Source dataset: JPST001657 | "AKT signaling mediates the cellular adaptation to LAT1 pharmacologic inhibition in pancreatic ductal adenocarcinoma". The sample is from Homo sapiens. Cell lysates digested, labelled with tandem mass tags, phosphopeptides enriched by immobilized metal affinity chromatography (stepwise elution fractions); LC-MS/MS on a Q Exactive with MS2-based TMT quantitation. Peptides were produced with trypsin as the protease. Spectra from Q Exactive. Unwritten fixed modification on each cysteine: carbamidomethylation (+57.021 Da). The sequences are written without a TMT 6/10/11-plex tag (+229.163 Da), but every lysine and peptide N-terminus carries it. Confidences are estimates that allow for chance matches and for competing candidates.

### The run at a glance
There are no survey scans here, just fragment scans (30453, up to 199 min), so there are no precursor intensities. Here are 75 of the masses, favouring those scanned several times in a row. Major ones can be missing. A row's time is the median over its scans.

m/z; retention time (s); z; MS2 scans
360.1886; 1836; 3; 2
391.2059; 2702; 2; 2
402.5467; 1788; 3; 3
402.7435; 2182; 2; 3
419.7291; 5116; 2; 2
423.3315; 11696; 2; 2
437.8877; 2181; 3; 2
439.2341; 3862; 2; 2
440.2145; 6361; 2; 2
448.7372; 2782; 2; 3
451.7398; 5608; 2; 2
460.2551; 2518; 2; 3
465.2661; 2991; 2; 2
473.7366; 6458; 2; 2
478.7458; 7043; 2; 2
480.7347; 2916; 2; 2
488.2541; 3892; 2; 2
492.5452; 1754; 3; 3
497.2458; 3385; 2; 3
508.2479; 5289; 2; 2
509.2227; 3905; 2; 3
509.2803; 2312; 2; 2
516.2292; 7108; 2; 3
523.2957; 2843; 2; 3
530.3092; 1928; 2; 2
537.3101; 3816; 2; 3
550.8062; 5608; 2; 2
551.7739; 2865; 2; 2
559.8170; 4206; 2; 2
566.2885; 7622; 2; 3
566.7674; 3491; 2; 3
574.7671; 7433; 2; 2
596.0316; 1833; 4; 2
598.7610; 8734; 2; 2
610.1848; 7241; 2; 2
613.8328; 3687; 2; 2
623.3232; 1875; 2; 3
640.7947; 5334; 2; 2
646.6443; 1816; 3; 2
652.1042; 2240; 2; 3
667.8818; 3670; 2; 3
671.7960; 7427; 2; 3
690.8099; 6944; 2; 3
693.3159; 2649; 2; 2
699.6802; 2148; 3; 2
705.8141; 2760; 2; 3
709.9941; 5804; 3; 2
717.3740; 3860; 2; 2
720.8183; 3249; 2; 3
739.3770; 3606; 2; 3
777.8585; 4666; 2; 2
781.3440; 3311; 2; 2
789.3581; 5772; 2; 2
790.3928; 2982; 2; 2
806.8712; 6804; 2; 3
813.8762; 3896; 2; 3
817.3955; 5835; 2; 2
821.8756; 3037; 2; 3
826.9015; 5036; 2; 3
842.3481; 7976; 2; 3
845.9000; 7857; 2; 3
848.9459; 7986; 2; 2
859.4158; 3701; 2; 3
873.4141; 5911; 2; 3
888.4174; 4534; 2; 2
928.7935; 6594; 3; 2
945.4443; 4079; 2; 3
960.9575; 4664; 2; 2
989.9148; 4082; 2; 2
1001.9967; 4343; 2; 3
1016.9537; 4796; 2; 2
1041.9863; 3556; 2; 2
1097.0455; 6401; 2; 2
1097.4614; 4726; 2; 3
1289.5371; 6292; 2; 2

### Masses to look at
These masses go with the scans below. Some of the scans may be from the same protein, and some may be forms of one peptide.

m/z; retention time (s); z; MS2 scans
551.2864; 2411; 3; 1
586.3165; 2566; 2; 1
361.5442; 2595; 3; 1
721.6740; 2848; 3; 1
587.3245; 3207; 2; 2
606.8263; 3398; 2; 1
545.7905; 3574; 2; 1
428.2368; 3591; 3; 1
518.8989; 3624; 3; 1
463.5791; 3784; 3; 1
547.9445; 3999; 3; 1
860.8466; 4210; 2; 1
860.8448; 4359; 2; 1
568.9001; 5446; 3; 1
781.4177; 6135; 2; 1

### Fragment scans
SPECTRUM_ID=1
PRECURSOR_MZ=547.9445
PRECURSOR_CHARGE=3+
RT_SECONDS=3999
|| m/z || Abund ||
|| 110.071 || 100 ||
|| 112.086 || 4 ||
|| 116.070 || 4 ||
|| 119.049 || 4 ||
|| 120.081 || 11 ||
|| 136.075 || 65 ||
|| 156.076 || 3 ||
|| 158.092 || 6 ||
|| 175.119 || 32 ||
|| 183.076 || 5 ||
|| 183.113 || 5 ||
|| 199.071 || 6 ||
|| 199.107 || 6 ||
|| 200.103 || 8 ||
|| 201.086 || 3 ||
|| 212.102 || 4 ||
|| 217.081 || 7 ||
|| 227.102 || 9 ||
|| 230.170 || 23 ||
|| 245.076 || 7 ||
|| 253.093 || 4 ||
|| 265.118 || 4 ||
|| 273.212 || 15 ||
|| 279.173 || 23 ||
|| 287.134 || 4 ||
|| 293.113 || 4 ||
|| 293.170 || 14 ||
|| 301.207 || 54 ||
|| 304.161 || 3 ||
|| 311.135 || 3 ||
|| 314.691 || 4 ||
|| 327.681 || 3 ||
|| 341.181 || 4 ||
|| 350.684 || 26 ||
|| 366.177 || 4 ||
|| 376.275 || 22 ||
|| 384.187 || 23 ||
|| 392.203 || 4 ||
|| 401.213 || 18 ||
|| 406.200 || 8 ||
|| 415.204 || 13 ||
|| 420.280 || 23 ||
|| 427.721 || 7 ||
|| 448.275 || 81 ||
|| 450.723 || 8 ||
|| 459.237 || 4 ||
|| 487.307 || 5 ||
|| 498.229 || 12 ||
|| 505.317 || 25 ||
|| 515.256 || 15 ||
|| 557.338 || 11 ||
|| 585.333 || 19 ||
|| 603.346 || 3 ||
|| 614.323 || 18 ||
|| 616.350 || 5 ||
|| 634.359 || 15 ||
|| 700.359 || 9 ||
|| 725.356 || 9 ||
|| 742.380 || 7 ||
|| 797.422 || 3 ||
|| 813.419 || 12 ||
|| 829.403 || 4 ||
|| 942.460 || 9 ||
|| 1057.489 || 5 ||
Assigned peaks:
y1: 175.119
y2: 304.161
y3: 401.213
y4: 515.256
y5: 614.323
y6: 742.380
y7: 813.419
y8: 942.460
y9: 1057.489
b1: 301.207
b2: 448.275
b3: 585.333
b3²⁺: 293.170
b4: 700.359
b4²⁺: 350.684
b5: 829.403
b5²⁺: 415.204
b6²⁺: 450.723
y1-NH3: 158.092
y2-NH3: 287.134
y3-NH3: 384.187
y4-NH3: 498.229
y6-NH3: 725.356
b5-H2O²⁺: 406.200
a1: 273.212
a2: 420.280
a3: 557.338
int(EA-H2O): 183.076
int(PE-CO): 199.107
int(AQ): 200.103
int(EA): 201.086
int(NP): 212.102
int(N[+0.9840]E-CO): 217.081
int(PE): 227.102
int(N[+0.9840]E): 245.076
int(HN[+0.9840]): 253.093
immonium H: 110.071
immonium R-NH3: 112.086
immonium F: 120.081
cleaved tag: 230.170
Interpretation: AFHN[+0.9840]EAQVNPER
Probability correct: 99%
Source protein: T-complex protein 1 subunit alpha (TCP1, P17987)

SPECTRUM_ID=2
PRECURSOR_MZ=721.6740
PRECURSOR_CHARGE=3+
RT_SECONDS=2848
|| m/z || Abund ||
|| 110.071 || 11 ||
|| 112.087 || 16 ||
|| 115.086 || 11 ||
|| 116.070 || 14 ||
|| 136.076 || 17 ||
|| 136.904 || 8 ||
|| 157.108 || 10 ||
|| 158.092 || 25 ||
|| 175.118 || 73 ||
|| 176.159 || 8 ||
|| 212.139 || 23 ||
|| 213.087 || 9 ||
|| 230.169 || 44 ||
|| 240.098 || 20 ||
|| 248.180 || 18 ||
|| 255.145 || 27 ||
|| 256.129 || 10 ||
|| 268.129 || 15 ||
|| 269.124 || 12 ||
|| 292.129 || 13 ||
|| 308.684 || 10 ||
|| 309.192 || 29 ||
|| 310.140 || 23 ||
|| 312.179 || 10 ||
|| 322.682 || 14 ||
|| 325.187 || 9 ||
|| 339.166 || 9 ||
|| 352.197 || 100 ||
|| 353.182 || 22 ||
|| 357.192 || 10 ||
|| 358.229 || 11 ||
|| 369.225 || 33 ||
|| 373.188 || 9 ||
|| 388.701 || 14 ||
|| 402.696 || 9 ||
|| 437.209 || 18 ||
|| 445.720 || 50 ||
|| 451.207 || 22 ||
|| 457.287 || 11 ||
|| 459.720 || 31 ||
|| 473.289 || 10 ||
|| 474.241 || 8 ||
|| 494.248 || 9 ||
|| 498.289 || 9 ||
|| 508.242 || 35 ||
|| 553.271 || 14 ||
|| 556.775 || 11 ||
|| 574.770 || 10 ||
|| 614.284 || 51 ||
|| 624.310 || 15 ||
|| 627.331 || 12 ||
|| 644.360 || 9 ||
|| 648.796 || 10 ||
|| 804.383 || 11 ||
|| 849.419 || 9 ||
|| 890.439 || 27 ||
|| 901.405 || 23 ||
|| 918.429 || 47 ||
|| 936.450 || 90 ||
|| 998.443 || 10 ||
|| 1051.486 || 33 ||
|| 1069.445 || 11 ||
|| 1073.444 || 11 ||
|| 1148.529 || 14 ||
Assigned peaks:
y1: 175.118
y4: 553.271
y5: 624.310
y7: 849.419
y8: 936.450
y9: 1051.486
y10: 1148.529
y10²⁺: 574.770
b3: 644.360
b3²⁺: 322.682
b4: 804.383
b4²⁺: 402.696
b5: 918.429
b5²⁺: 459.720
b6²⁺: 508.242
b7²⁺: 556.775
b8²⁺: 614.284
y1-H2O: 157.108
y1-NH3: 158.092
y4-H2O²⁺: 268.129
b2-NH3: 498.289
b3-NH3: 627.331
b5-NH3: 901.405
b5-NH3²⁺: 451.207
b6-NH3: 998.443
b9-H2O²⁺: 648.796
a5: 890.439
int(PN[+0.9840]): 213.087
int(PAS): 256.129
int(YQ): 292.129
int(PPN[+0.9840]): 310.140
immonium R-NH3: 112.087
immonium Y: 136.076
cleaved tag: 230.169
Interpretation: ERECNPPN[+0.9840]SQPASYQR
Probability correct: 99%
Source protein: Peptidyl-prolyl cis-trans isomerase G (PPIG, Q13427)

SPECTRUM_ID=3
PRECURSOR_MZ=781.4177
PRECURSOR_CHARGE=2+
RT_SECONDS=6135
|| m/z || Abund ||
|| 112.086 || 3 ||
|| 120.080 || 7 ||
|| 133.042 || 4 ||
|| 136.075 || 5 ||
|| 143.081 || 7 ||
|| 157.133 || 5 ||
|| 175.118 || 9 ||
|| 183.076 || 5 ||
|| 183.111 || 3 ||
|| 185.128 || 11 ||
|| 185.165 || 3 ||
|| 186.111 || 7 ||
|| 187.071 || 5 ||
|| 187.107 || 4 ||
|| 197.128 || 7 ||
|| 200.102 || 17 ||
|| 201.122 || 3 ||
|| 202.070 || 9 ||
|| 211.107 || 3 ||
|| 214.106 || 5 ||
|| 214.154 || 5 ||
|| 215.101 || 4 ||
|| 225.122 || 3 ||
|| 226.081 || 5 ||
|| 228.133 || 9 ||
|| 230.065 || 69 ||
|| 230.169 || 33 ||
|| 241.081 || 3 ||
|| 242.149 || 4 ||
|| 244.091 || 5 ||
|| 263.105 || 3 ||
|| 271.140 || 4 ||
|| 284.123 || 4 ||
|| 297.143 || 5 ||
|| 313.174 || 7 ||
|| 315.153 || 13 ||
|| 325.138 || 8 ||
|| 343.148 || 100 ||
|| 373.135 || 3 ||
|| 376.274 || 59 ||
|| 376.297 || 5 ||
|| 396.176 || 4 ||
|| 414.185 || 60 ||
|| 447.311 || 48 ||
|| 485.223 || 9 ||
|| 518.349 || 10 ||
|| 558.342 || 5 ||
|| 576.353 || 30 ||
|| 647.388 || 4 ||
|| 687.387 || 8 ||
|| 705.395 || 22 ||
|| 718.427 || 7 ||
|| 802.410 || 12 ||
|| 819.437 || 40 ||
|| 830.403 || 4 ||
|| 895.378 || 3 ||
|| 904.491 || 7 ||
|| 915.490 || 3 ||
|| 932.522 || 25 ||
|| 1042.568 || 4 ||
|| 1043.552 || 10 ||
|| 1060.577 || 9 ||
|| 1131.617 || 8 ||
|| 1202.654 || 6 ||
Assigned peaks: none made
Interpretation: no confident match

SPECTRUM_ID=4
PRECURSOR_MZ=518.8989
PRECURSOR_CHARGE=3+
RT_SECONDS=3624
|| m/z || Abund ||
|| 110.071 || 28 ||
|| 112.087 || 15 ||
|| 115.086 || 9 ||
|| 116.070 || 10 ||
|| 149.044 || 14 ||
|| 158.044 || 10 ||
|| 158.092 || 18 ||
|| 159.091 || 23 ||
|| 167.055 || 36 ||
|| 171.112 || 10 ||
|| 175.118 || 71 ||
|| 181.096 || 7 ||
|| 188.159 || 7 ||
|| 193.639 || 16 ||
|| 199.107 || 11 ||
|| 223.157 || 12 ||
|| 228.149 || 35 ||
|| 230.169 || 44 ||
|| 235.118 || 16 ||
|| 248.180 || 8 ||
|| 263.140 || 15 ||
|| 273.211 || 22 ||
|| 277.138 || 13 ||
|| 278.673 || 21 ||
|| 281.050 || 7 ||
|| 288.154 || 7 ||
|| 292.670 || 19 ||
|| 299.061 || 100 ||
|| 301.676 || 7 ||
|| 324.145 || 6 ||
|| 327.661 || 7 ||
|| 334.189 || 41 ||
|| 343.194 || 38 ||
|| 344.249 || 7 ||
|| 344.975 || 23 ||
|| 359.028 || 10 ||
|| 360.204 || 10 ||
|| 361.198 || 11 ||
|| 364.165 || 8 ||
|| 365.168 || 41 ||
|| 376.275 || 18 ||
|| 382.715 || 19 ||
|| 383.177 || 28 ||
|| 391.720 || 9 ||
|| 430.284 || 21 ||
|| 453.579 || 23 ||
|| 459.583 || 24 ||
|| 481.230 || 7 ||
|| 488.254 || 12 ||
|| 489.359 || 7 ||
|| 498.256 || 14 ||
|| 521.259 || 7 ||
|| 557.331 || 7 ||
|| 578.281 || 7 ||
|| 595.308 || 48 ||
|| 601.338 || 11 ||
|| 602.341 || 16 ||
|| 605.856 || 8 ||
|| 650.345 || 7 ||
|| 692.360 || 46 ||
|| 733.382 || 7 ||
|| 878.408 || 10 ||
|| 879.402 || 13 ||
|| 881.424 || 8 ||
Assigned peaks:
y1: 175.118
y2: 361.198
y3: 498.256
y4: 595.308
y5: 692.360
b1²⁺: 193.639
b2²⁺: 277.138
y1-NH3: 158.092
y3-NH3: 481.230
y4-NH3: 578.281
b2-H3PO4²⁺: 228.149
b3-H3PO4²⁺: 292.670
b4-H3PO4²⁺: 383.177
immonium H: 110.071
immonium R-NH3: 112.087
immonium W: 159.091
cleaved tag: 230.169
Interpretation: RS[+79.9663]ET[+79.9663]PPHWR
Probability correct: 99%
Source protein: Peptidyl-prolyl cis-trans isomerase G (PPIG, Q13427)

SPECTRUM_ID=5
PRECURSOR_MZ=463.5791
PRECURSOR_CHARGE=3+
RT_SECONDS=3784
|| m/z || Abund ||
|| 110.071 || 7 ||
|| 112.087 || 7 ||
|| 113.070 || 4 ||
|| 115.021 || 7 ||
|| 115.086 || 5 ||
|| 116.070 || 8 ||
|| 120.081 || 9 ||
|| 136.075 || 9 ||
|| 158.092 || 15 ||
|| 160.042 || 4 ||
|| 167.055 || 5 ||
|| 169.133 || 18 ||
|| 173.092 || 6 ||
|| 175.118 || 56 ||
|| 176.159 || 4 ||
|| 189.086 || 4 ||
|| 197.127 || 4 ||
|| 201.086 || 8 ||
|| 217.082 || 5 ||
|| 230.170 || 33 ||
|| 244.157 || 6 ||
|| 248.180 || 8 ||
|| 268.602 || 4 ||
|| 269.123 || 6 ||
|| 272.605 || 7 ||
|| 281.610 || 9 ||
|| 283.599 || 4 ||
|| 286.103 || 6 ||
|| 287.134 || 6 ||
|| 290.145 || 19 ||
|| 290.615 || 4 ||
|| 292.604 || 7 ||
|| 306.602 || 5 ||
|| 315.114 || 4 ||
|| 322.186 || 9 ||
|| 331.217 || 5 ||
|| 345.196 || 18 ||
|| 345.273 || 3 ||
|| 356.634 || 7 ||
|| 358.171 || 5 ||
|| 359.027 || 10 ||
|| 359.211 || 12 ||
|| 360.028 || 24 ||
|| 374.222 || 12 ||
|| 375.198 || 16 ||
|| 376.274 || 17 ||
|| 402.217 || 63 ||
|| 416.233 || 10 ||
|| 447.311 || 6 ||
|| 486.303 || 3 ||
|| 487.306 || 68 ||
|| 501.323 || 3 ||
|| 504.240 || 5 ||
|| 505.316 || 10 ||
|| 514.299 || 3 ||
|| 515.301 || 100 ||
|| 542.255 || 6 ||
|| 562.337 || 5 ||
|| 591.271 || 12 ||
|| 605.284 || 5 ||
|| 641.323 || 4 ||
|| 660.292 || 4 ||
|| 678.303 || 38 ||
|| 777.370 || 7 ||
Assigned peaks:
y1: 175.118
y3: 375.198
y4: 504.240
y5: 591.271
y6: 678.303
y7: 777.370
b1: 345.196
b2: 402.217
b3: 515.301
y1-NH3: 158.092
y2-NH3: 287.134
y3-NH3: 358.171
y6-H2O: 660.292
a2: 374.222
a3: 487.306
int(PV-CO): 169.133
int(EA-CO): 173.092
int(SE-CO): 189.086
int(PV): 197.127
int(EA): 201.086
int(SE): 217.082
immonium R-NH3: 112.087
cleaved tag: 230.170
Interpretation: DGIPVSSEAER
Probability correct: 99%
Source protein: Endoplasmic reticulum-Golgi intermediate compartment protein 3 (ERGIC3, Q9Y282)

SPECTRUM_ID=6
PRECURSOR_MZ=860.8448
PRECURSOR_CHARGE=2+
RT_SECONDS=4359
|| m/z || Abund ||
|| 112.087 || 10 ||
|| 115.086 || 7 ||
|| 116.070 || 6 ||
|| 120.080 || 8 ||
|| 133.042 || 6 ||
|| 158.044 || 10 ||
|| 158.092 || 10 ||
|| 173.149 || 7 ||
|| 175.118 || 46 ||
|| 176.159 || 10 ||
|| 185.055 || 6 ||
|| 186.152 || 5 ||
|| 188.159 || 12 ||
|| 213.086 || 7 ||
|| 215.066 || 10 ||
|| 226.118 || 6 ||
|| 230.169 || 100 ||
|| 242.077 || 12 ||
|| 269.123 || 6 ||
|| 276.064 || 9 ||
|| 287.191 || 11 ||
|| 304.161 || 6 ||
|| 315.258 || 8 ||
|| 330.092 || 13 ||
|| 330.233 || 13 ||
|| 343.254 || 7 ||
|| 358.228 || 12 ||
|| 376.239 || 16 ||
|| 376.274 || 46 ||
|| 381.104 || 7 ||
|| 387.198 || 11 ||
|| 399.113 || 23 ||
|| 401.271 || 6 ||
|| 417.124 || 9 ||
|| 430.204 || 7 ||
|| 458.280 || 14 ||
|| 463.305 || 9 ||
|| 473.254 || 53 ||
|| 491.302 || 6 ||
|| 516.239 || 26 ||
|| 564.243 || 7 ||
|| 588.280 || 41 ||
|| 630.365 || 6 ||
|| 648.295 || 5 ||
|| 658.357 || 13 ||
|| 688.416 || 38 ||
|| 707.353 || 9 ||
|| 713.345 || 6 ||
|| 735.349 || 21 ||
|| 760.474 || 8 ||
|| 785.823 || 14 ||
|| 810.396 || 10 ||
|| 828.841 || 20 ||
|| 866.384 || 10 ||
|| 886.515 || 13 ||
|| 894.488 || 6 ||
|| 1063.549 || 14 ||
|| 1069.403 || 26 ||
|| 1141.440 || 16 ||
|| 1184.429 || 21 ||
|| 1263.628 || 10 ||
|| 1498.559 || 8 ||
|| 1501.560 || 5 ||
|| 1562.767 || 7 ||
Assigned peaks:
y1: 175.118
y2: 304.161
b1: 287.191
b2: 358.228
b3: 473.254
b4: 588.280
b5: 735.349
b6: 866.384
b8: 1141.440
y1-NH3: 158.092
y3-CH4SO: 387.198
y4-CH4SO: 516.239
y8-CH4SO: 1069.403
y9-CH4SO: 1184.429
a2: 330.233
a5: 707.353
p-CH4SO²⁺: 828.841
immonium R-NH3: 112.087
immonium F: 120.080
immonium C(cam): 133.042
cleaved tag: 230.169
Interpretation: GAN[+0.9840]DFMCDEM[+15.9949]ER
Probability correct: 75%
Runners-up: GAN[+0.9840]DFM[+15.9949]CDEMER, probability 20%
The site of the modification is ambiguous.
Source protein: T-complex protein 1 subunit alpha (TCP1, P17987)

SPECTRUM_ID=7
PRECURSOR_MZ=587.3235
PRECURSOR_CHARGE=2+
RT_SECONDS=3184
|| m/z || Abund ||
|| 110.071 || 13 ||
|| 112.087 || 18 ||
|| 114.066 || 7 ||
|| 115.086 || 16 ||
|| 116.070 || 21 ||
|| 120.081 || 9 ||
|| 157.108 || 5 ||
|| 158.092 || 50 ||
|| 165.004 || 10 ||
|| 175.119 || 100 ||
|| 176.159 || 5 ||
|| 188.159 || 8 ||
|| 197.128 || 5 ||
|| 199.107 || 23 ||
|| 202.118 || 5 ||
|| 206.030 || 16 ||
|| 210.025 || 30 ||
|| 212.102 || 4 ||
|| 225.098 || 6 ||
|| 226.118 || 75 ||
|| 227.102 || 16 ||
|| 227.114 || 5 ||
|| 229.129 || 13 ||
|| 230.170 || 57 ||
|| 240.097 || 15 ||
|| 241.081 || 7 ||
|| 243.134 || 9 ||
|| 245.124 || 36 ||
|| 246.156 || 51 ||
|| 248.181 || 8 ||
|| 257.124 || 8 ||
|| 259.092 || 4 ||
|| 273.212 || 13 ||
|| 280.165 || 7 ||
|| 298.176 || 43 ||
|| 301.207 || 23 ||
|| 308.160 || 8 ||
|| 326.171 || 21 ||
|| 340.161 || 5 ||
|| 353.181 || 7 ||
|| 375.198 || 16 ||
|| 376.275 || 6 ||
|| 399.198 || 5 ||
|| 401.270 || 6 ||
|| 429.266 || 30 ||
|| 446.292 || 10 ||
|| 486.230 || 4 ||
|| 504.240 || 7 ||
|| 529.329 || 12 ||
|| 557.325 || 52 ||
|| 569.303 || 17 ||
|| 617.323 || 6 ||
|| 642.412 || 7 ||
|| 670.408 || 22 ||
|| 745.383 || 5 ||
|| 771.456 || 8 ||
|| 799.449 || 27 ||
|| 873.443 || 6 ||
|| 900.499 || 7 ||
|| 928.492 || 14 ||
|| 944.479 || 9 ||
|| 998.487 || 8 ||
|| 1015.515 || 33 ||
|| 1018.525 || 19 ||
Assigned peaks:
y1: 175.119
y2: 246.156
y3: 375.198
y4: 504.240
y5: 617.323
y6: 745.383
y7: 873.443
b1: 301.207
b2: 429.266
b3: 557.325
b4: 670.408
b5: 799.449
b6: 928.492
y1-H2O: 157.108
y1-NH3: 158.092
y2-NH3: 229.129
y4-H2O: 486.230
a1: 273.212
a2: 401.270
a3: 529.329
a4: 642.412
a5: 771.456
a6: 900.499
int(EE-H2O): 241.081
int(LE): 243.134
int(QQ): 257.124
int(EE): 259.092
immonium R-NH3: 112.087
cleaved tag: 230.170
Interpretation: AQQLEEAR
Probability correct: 99%
Source protein: Targeting protein for Xklp2 (TPX2, Q9ULW0)

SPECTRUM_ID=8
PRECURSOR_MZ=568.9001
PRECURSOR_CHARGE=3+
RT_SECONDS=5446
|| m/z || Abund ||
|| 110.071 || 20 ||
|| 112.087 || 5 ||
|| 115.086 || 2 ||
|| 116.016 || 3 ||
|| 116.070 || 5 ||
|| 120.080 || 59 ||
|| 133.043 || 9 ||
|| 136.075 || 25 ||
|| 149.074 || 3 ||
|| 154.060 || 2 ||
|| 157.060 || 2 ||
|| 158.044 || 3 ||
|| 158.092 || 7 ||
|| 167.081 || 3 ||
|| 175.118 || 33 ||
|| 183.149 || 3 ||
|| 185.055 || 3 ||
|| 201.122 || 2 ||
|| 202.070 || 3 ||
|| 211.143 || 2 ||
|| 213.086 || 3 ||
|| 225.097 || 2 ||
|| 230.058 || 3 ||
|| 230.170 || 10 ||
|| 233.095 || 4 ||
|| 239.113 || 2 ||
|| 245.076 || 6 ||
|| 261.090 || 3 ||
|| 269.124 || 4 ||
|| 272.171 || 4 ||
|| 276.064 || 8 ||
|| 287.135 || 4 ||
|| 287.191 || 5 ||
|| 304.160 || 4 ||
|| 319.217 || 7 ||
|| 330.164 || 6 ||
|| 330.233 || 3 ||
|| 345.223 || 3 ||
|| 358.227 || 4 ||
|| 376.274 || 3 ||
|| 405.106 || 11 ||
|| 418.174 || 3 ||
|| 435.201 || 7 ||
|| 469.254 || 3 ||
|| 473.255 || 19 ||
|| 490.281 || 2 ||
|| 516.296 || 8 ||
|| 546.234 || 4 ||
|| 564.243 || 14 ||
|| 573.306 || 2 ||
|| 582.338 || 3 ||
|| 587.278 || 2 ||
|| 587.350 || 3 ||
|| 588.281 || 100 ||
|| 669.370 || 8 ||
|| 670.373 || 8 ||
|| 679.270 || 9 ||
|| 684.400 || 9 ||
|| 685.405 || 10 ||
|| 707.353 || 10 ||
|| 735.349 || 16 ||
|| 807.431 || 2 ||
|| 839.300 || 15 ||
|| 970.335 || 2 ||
Assigned peaks:
y1: 175.118
y2: 304.160
y3: 435.201
y4: 564.243
y5: 679.270
y6: 839.300
y7: 970.335
b1: 287.191
b2: 358.227
b3: 473.255
b4: 588.281
b5: 735.349
y1-NH3: 158.092
y2-NH3: 287.135
y3-NH3: 418.174
y4-H2O: 546.234
a2: 330.233
a5: 707.353
int(EM-CO): 233.095
int(DE): 245.076
int(EM): 261.090
int(CD): 276.064
int(CDE): 405.106
immonium R-NH3: 112.087
immonium F: 120.080
immonium C(cam): 133.043
cleaved tag: 230.170
Interpretation: GAN[+0.9840]DFMCDEMER
Probability correct: 99%
Source protein: T-complex protein 1 subunit alpha (TCP1, P17987)

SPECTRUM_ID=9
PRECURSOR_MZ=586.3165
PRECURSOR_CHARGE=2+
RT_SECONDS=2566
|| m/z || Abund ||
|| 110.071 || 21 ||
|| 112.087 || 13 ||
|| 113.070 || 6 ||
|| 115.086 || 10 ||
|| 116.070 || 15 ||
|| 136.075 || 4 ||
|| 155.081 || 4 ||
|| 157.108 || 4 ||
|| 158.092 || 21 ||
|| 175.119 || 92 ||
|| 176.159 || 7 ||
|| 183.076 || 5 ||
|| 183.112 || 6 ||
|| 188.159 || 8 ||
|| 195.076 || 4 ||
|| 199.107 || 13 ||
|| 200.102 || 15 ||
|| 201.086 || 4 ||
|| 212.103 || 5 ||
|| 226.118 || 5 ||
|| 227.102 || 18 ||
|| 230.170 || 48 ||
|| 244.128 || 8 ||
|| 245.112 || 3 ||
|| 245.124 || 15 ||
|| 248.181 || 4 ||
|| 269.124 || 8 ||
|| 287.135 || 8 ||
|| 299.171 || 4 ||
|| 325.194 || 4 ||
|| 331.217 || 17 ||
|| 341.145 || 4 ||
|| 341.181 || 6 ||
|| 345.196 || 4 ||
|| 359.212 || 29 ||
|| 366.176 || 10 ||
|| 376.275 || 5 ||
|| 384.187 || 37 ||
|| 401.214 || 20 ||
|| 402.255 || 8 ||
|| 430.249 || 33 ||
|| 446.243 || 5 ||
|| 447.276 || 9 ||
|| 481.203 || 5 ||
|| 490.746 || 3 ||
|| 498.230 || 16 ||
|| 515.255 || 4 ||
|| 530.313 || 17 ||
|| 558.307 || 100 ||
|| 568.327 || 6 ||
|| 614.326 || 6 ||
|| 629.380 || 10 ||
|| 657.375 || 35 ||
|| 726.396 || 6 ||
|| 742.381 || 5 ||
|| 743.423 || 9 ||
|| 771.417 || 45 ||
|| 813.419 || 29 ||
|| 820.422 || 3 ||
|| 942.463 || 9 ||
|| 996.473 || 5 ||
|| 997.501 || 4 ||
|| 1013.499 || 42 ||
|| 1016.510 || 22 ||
Compared with scan 1, this peptide measures about 470.19 Da lighter. Shared peaks include scan 1's y1, y3, y4, y5, y6 and y7. Shifted by that mass: scan 1's b5 to 359.212 (b1 here).
Assigned peaks:
y1: 175.119
y3: 401.214
y4: 515.255
y5: 614.326
y6: 742.381
y7: 813.419
b1: 359.212
b2: 430.249
b3: 558.307
b4: 657.375
b5: 771.417
y1-H2O: 157.108
y1-NH3: 158.092
y2-NH3: 287.135
y3-NH3: 384.187
y4-NH3: 498.230
a1: 331.217
a2: 402.255
a3: 530.313
a4: 629.380
a5: 743.423
int(PE-CO): 199.107
int(AQ): 200.102
int(NP): 212.103
int(PE): 227.102
int(AQV): 299.171
int(NPE): 341.145
immonium R-NH3: 112.087
cleaved tag: 230.170
Interpretation: EAQVNPER
Probability correct: 99%
Source protein: T-complex protein 1 subunit alpha (TCP1, P17987)

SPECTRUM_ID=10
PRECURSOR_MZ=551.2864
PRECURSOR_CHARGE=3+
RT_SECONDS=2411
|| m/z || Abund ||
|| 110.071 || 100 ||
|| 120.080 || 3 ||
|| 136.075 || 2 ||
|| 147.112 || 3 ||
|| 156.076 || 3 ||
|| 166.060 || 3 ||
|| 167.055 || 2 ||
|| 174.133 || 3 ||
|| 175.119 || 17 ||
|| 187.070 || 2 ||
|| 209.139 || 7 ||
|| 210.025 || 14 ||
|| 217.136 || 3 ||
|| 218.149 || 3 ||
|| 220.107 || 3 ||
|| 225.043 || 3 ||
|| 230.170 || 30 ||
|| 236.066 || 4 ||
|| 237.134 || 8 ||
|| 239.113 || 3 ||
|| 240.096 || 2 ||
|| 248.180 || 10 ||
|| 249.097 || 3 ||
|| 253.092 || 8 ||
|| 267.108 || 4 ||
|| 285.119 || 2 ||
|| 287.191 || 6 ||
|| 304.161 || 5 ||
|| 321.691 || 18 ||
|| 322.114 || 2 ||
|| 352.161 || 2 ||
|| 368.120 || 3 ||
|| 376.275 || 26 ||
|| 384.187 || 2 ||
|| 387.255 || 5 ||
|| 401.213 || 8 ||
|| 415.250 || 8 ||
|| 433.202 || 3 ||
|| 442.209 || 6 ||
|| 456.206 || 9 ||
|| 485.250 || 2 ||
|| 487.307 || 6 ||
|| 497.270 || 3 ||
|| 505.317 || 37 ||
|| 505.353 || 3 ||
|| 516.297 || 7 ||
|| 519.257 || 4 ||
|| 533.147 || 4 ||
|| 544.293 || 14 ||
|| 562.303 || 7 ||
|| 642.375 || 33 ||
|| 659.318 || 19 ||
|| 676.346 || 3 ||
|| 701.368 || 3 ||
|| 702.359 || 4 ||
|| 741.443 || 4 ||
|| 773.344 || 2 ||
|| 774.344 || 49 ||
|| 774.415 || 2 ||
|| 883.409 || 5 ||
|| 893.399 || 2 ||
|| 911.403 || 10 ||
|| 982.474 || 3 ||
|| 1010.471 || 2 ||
Assigned peaks:
y1: 376.275
y2: 505.317
y3: 642.375
y3²⁺: 321.691
y4: 741.443
y6²⁺: 497.270
b1: 287.191
b2: 415.250
b3: 544.293
b4: 659.318
b5: 774.344
b6: 911.403
b6²⁺: 456.206
b7: 1010.471
y2-H2O: 487.307
b6-H2O: 893.399
a2: 387.255
a3: 516.297
a6: 883.409
a7: 982.474
int(HV-CO): 209.139
int(HV): 237.134
int(HE-CO): 239.113
int(HE-H2O): 249.097
int(DH): 253.092
int(HE): 267.108
int(DHV): 352.161
int(N[+0.9840]DH): 368.120
immonium H: 110.071
cleaved tag: 230.170
Interpretation: GQEN[+0.9840]DHVHEK
Probability correct: 99%
Source protein: Peptidyl-prolyl cis-trans isomerase G (PPIG, Q13427)

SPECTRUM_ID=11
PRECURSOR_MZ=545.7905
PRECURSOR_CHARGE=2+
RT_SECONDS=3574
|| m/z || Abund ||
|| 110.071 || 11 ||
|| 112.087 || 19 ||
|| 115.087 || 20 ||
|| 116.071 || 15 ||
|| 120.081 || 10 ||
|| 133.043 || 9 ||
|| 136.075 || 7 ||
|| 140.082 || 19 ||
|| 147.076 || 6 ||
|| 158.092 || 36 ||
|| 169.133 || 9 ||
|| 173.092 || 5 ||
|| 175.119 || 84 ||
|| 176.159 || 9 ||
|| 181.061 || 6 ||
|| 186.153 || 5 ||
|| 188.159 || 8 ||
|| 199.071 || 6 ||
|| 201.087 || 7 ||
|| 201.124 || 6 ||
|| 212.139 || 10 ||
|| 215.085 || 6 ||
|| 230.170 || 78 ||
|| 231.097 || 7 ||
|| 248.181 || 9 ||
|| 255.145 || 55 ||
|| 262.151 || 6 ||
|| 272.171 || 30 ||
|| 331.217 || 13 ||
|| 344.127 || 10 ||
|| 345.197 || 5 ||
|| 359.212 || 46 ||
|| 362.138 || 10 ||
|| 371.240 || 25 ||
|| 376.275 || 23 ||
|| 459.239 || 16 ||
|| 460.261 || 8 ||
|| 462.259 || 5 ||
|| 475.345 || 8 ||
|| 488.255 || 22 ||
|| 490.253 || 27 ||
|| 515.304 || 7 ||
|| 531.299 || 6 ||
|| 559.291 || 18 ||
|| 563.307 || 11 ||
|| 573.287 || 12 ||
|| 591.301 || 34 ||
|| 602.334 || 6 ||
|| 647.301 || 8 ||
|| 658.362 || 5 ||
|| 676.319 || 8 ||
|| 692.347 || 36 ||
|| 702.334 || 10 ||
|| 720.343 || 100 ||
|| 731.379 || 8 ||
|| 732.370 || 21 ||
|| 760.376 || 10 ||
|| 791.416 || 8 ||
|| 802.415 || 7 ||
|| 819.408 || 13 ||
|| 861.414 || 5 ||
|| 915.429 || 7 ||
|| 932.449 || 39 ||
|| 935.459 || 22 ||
Assigned peaks:
y1: 175.119
y2: 272.171
y3: 371.240
y6: 732.370
b1: 359.212
b2: 490.253
b3: 591.301
b4: 720.343
b5: 819.408
y1-NH3: 158.092
y2-NH3: 255.145
b3-H2O: 573.287
b4-H2O: 702.334
a1: 331.217
a2: 462.259
a3: 563.307
a4: 692.347
a5: 791.416
int(TE): 231.097
int(MTE-H2O): 344.127
int(MTE): 362.138
immonium R-NH3: 112.087
cleaved tag: 230.170
Interpretation: EMTEVPR
Probability correct: 99%
Source protein: Activating signal cointegrator 1 complex subunit 3 (ASCC3, Q8N3C0)

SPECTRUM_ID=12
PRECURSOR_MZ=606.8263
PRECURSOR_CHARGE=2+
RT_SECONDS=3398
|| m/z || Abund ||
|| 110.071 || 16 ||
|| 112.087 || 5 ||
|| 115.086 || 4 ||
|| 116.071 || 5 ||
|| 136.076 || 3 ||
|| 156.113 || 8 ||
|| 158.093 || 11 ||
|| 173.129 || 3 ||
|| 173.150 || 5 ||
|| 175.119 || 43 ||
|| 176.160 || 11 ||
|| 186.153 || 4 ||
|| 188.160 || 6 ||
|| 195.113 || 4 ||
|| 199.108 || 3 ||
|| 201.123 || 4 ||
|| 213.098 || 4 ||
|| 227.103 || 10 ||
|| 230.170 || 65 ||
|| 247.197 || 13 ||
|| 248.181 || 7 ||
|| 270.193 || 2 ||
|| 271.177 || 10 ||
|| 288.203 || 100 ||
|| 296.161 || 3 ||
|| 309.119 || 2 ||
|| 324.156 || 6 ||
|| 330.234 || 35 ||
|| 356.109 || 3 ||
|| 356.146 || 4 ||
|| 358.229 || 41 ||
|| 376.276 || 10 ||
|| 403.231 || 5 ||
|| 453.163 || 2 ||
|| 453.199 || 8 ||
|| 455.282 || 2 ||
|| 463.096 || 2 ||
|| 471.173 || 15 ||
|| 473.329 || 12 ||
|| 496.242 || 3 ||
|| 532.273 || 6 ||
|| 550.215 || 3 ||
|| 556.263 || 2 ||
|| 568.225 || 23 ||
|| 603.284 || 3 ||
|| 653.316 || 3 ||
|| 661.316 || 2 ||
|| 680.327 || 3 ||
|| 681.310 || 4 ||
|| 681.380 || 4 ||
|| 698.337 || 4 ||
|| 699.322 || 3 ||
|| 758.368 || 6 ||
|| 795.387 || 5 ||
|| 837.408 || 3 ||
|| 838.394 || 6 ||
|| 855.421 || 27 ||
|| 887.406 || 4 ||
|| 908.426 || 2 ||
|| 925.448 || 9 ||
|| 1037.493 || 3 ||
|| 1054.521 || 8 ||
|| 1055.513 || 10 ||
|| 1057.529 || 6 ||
Assigned peaks:
y1: 175.119
y2: 288.203
y3: 403.231
y4: 532.273
y5: 661.316
y6: 758.368
y7: 855.421
b1: 358.229
b2: 455.282
b4: 681.380
b6: 925.448
y1-NH3: 158.093
y2-H2O: 270.193
y2-NH3: 271.177
y7-H2O: 837.408
y7-NH3: 838.394
b6-NH3: 908.426
a1: 330.234
int(PP): 195.113
int(PE-CO): 199.108
int(PE): 227.103
int(PPE): 324.156
int(PEE): 356.146
int(PPEE): 453.199
int(PEED): 471.173
int(PPEED): 568.225
int(PPEEDL): 681.310
immonium R-NH3: 112.087
cleaved tag: 230.170
Interpretation: QPPEEDLR
Probability correct: 99%
Source protein: RNA-binding protein 12B (RBM12B, Q8IXT5)

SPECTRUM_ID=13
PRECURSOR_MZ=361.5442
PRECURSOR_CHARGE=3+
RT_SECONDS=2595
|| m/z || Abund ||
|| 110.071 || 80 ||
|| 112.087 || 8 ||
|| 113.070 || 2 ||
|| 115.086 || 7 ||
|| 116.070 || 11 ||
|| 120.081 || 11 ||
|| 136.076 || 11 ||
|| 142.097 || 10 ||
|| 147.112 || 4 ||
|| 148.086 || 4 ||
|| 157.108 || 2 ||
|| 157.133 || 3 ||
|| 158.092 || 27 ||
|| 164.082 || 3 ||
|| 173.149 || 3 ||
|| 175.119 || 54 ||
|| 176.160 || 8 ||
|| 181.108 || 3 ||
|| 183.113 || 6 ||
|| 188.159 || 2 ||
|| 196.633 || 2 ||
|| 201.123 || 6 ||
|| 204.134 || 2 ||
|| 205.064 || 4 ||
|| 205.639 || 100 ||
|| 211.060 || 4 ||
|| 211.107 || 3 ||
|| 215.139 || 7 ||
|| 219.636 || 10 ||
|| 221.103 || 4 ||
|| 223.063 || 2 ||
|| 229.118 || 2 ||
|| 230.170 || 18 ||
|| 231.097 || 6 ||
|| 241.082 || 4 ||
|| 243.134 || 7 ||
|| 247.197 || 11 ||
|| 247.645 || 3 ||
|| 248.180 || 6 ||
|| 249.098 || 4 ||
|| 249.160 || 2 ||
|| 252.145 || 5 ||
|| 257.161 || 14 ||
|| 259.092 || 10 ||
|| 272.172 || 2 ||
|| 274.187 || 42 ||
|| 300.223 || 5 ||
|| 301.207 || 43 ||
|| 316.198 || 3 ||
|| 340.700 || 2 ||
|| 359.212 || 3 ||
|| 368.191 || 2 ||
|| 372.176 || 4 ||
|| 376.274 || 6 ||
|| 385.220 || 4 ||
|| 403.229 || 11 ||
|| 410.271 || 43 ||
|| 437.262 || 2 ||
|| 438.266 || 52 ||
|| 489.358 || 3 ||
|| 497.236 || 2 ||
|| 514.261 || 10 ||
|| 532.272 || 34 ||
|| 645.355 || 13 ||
Assigned peaks:
y1: 175.119
y2: 274.187
y3: 403.229
y4: 532.272
y5: 645.355
b1: 301.207
b2: 438.266
b2²⁺: 219.636
b4²⁺: 340.700
y1-H2O: 157.108
y1-NH3: 158.092
y2-NH3: 257.161
y3-H2O: 385.220
y4-H2O: 514.261
a2: 410.271
int(EV-CO): 201.123
int(EV-H2O): 211.107
int(LE-CO): 215.139
int(EV): 229.118
int(EE-CO): 231.097
int(EE-H2O): 241.082
int(LE): 243.134
int(EE): 259.092
int(LEE): 372.176
immonium H: 110.071
immonium R-NH3: 112.087
cleaved tag: 230.170
Interpretation: AHLEEVR
Probability correct: 40%
Runners-up: AHELEVR, probability 20%; other, probability 40%
The order of two neighbouring residues is in doubt.

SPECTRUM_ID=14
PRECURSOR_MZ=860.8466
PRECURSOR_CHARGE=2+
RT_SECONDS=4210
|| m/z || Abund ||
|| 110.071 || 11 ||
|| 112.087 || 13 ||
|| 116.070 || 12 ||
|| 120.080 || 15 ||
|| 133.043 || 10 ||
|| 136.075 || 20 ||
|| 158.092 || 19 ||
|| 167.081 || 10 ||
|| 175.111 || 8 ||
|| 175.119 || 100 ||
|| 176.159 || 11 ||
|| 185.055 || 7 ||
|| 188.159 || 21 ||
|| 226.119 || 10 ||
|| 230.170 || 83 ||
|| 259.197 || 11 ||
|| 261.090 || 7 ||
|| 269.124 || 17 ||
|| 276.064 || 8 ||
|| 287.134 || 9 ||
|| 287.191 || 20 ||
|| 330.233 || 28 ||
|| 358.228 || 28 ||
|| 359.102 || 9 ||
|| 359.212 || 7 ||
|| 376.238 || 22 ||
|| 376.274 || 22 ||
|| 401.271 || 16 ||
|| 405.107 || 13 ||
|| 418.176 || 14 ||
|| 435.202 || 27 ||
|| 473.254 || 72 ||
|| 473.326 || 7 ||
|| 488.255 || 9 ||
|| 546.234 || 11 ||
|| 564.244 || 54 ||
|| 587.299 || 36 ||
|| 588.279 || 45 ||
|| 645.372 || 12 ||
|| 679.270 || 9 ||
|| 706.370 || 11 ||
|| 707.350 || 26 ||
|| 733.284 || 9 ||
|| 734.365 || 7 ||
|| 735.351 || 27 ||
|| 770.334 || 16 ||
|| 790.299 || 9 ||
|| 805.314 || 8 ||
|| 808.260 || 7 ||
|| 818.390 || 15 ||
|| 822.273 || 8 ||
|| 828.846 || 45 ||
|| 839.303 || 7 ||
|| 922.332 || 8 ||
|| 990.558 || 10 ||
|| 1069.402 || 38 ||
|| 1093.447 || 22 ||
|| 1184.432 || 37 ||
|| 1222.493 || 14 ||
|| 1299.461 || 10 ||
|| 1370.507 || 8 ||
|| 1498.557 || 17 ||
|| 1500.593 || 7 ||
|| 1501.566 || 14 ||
Compared with scan 8, this peptide measures about 16.00 Da heavier. Recurring here: scan 8's b3, b4, b5, y1, y3, y4, y5 and y6.
Assigned peaks:
y1: 175.119
y3: 435.202
y4: 564.244
y5: 679.270
y6: 839.303
b1: 287.191
b2: 358.228
b3: 473.254
b4: 588.279
b5: 735.351
y1-NH3: 158.092
y2-NH3: 287.134
y3-NH3: 418.176
y4-H2O: 546.234
y6-NH3: 822.273
y7-CH4SO: 922.332
y8-CH4SO: 1069.402
y9-CH4SO: 1184.432
y10-CH4SO: 1299.461
b6-CH4SO: 818.390
b8-CH4SO: 1093.447
b9-CH4SO: 1222.493
a1: 259.197
a2: 330.233
a5: 707.350
p-CH4SO²⁺: 828.846
int(EM): 261.090
int(CD): 276.064
int(CDE): 405.107
immonium R-NH3: 112.087
immonium F: 120.080
immonium C(cam): 133.043
cleaved tag: 230.170
Interpretation: GAN[+0.9840]DFM[+15.9949]CDEMER
Probability correct: 98%
Source protein: T-complex protein 1 subunit alpha (TCP1, P17987)

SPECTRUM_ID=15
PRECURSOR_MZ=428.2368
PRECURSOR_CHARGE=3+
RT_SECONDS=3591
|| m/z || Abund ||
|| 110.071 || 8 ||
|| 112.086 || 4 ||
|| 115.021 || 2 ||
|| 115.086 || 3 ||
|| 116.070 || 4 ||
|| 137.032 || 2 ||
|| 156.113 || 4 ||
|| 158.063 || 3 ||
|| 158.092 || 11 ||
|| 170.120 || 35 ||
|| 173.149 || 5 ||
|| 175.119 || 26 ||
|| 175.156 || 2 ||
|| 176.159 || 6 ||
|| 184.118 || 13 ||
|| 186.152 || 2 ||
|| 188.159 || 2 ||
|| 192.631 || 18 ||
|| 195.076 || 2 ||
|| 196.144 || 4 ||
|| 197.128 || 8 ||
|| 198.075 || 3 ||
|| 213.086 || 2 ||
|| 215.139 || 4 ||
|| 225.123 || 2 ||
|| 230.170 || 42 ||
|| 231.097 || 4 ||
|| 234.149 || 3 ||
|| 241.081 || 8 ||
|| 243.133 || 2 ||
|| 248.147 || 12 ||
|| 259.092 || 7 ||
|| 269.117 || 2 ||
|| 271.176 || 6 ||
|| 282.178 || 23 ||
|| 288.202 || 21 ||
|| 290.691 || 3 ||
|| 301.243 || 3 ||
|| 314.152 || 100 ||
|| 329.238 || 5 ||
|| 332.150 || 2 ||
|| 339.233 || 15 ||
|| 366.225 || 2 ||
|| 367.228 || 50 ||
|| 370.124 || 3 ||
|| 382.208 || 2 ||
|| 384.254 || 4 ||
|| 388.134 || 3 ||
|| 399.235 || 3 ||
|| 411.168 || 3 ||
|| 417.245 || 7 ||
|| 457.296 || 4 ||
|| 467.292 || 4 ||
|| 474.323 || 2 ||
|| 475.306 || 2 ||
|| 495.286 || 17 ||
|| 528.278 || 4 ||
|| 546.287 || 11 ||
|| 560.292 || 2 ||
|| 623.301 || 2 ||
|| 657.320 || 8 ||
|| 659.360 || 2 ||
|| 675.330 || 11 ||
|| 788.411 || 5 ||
Assigned peaks:
y1: 175.119
y2: 288.202
y3: 417.245
y4: 546.287
y5: 675.330
y6: 788.411
b1: 367.228
b1²⁺: 184.118
b2: 495.286
b2²⁺: 248.147
y1-NH3: 158.092
y2-NH3: 271.176
y3-H2O: 399.235
y4-H2O: 528.278
y5-H2O: 657.320
a1: 339.233
a2: 467.292
int(EEE-H2O): 370.124
int(EEE): 388.134
immonium H: 110.071
immonium R-NH3: 112.086
cleaved tag: 230.170
Interpretation: HQLEEELR
Probability correct: 99%
Source protein: Targeting protein for Xklp2 (TPX2, Q9ULW0)

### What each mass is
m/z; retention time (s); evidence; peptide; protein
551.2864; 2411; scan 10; GQEN[+0.9840]DHVHEK; PPIG
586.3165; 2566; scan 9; EAQVNPER; TCP1
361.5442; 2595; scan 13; AHLEEVR (only a guess); -
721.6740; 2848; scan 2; ERECNPPN[+0.9840]SQPASYQR; PPIG
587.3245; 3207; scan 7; AQQLEEAR; TPX2
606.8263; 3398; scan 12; QPPEEDLR; RBM12B
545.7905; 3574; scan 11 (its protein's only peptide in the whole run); EMTEVPR; ASCC3 (rests on one peptide)
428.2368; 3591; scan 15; HQLEEELR; TPX2
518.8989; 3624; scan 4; RS[+79.9663]ET[+79.9663]PPHWR; PPIG
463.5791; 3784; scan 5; DGIPVSSEAER; ERGIC3
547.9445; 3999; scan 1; AFHN[+0.9840]EAQVNPER; TCP1
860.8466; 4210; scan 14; GAN[+0.9840]DFM[+15.9949]CDEMER; TCP1
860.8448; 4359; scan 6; GAN[+0.9840]DFMCDEM[+15.9949]ER (site uncertain); TCP1
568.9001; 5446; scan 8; GAN[+0.9840]DFMCDEMER; TCP1
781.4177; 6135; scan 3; unlabelled; -

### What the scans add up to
- Scans 1, 6, 8, 9 and 14: 3 peptides of T-complex protein 1 subunit alpha (TCP1, P17987). These scans cover residues 379-390 and 469-480 of its 556 residues.
- Scans 2, 4 and 10: 3 peptides of Peptidyl-prolyl cis-trans isomerase G (PPIG, Q13427). These scans cover residues 307-322, 355-363 and 727-736 of its 754 residues.
- Scans 7 and 15: 2 peptides of Targeting protein for Xklp2 (TPX2, Q9ULW0). These scans cover residues 610-617 and 686-693 of its 747 residues.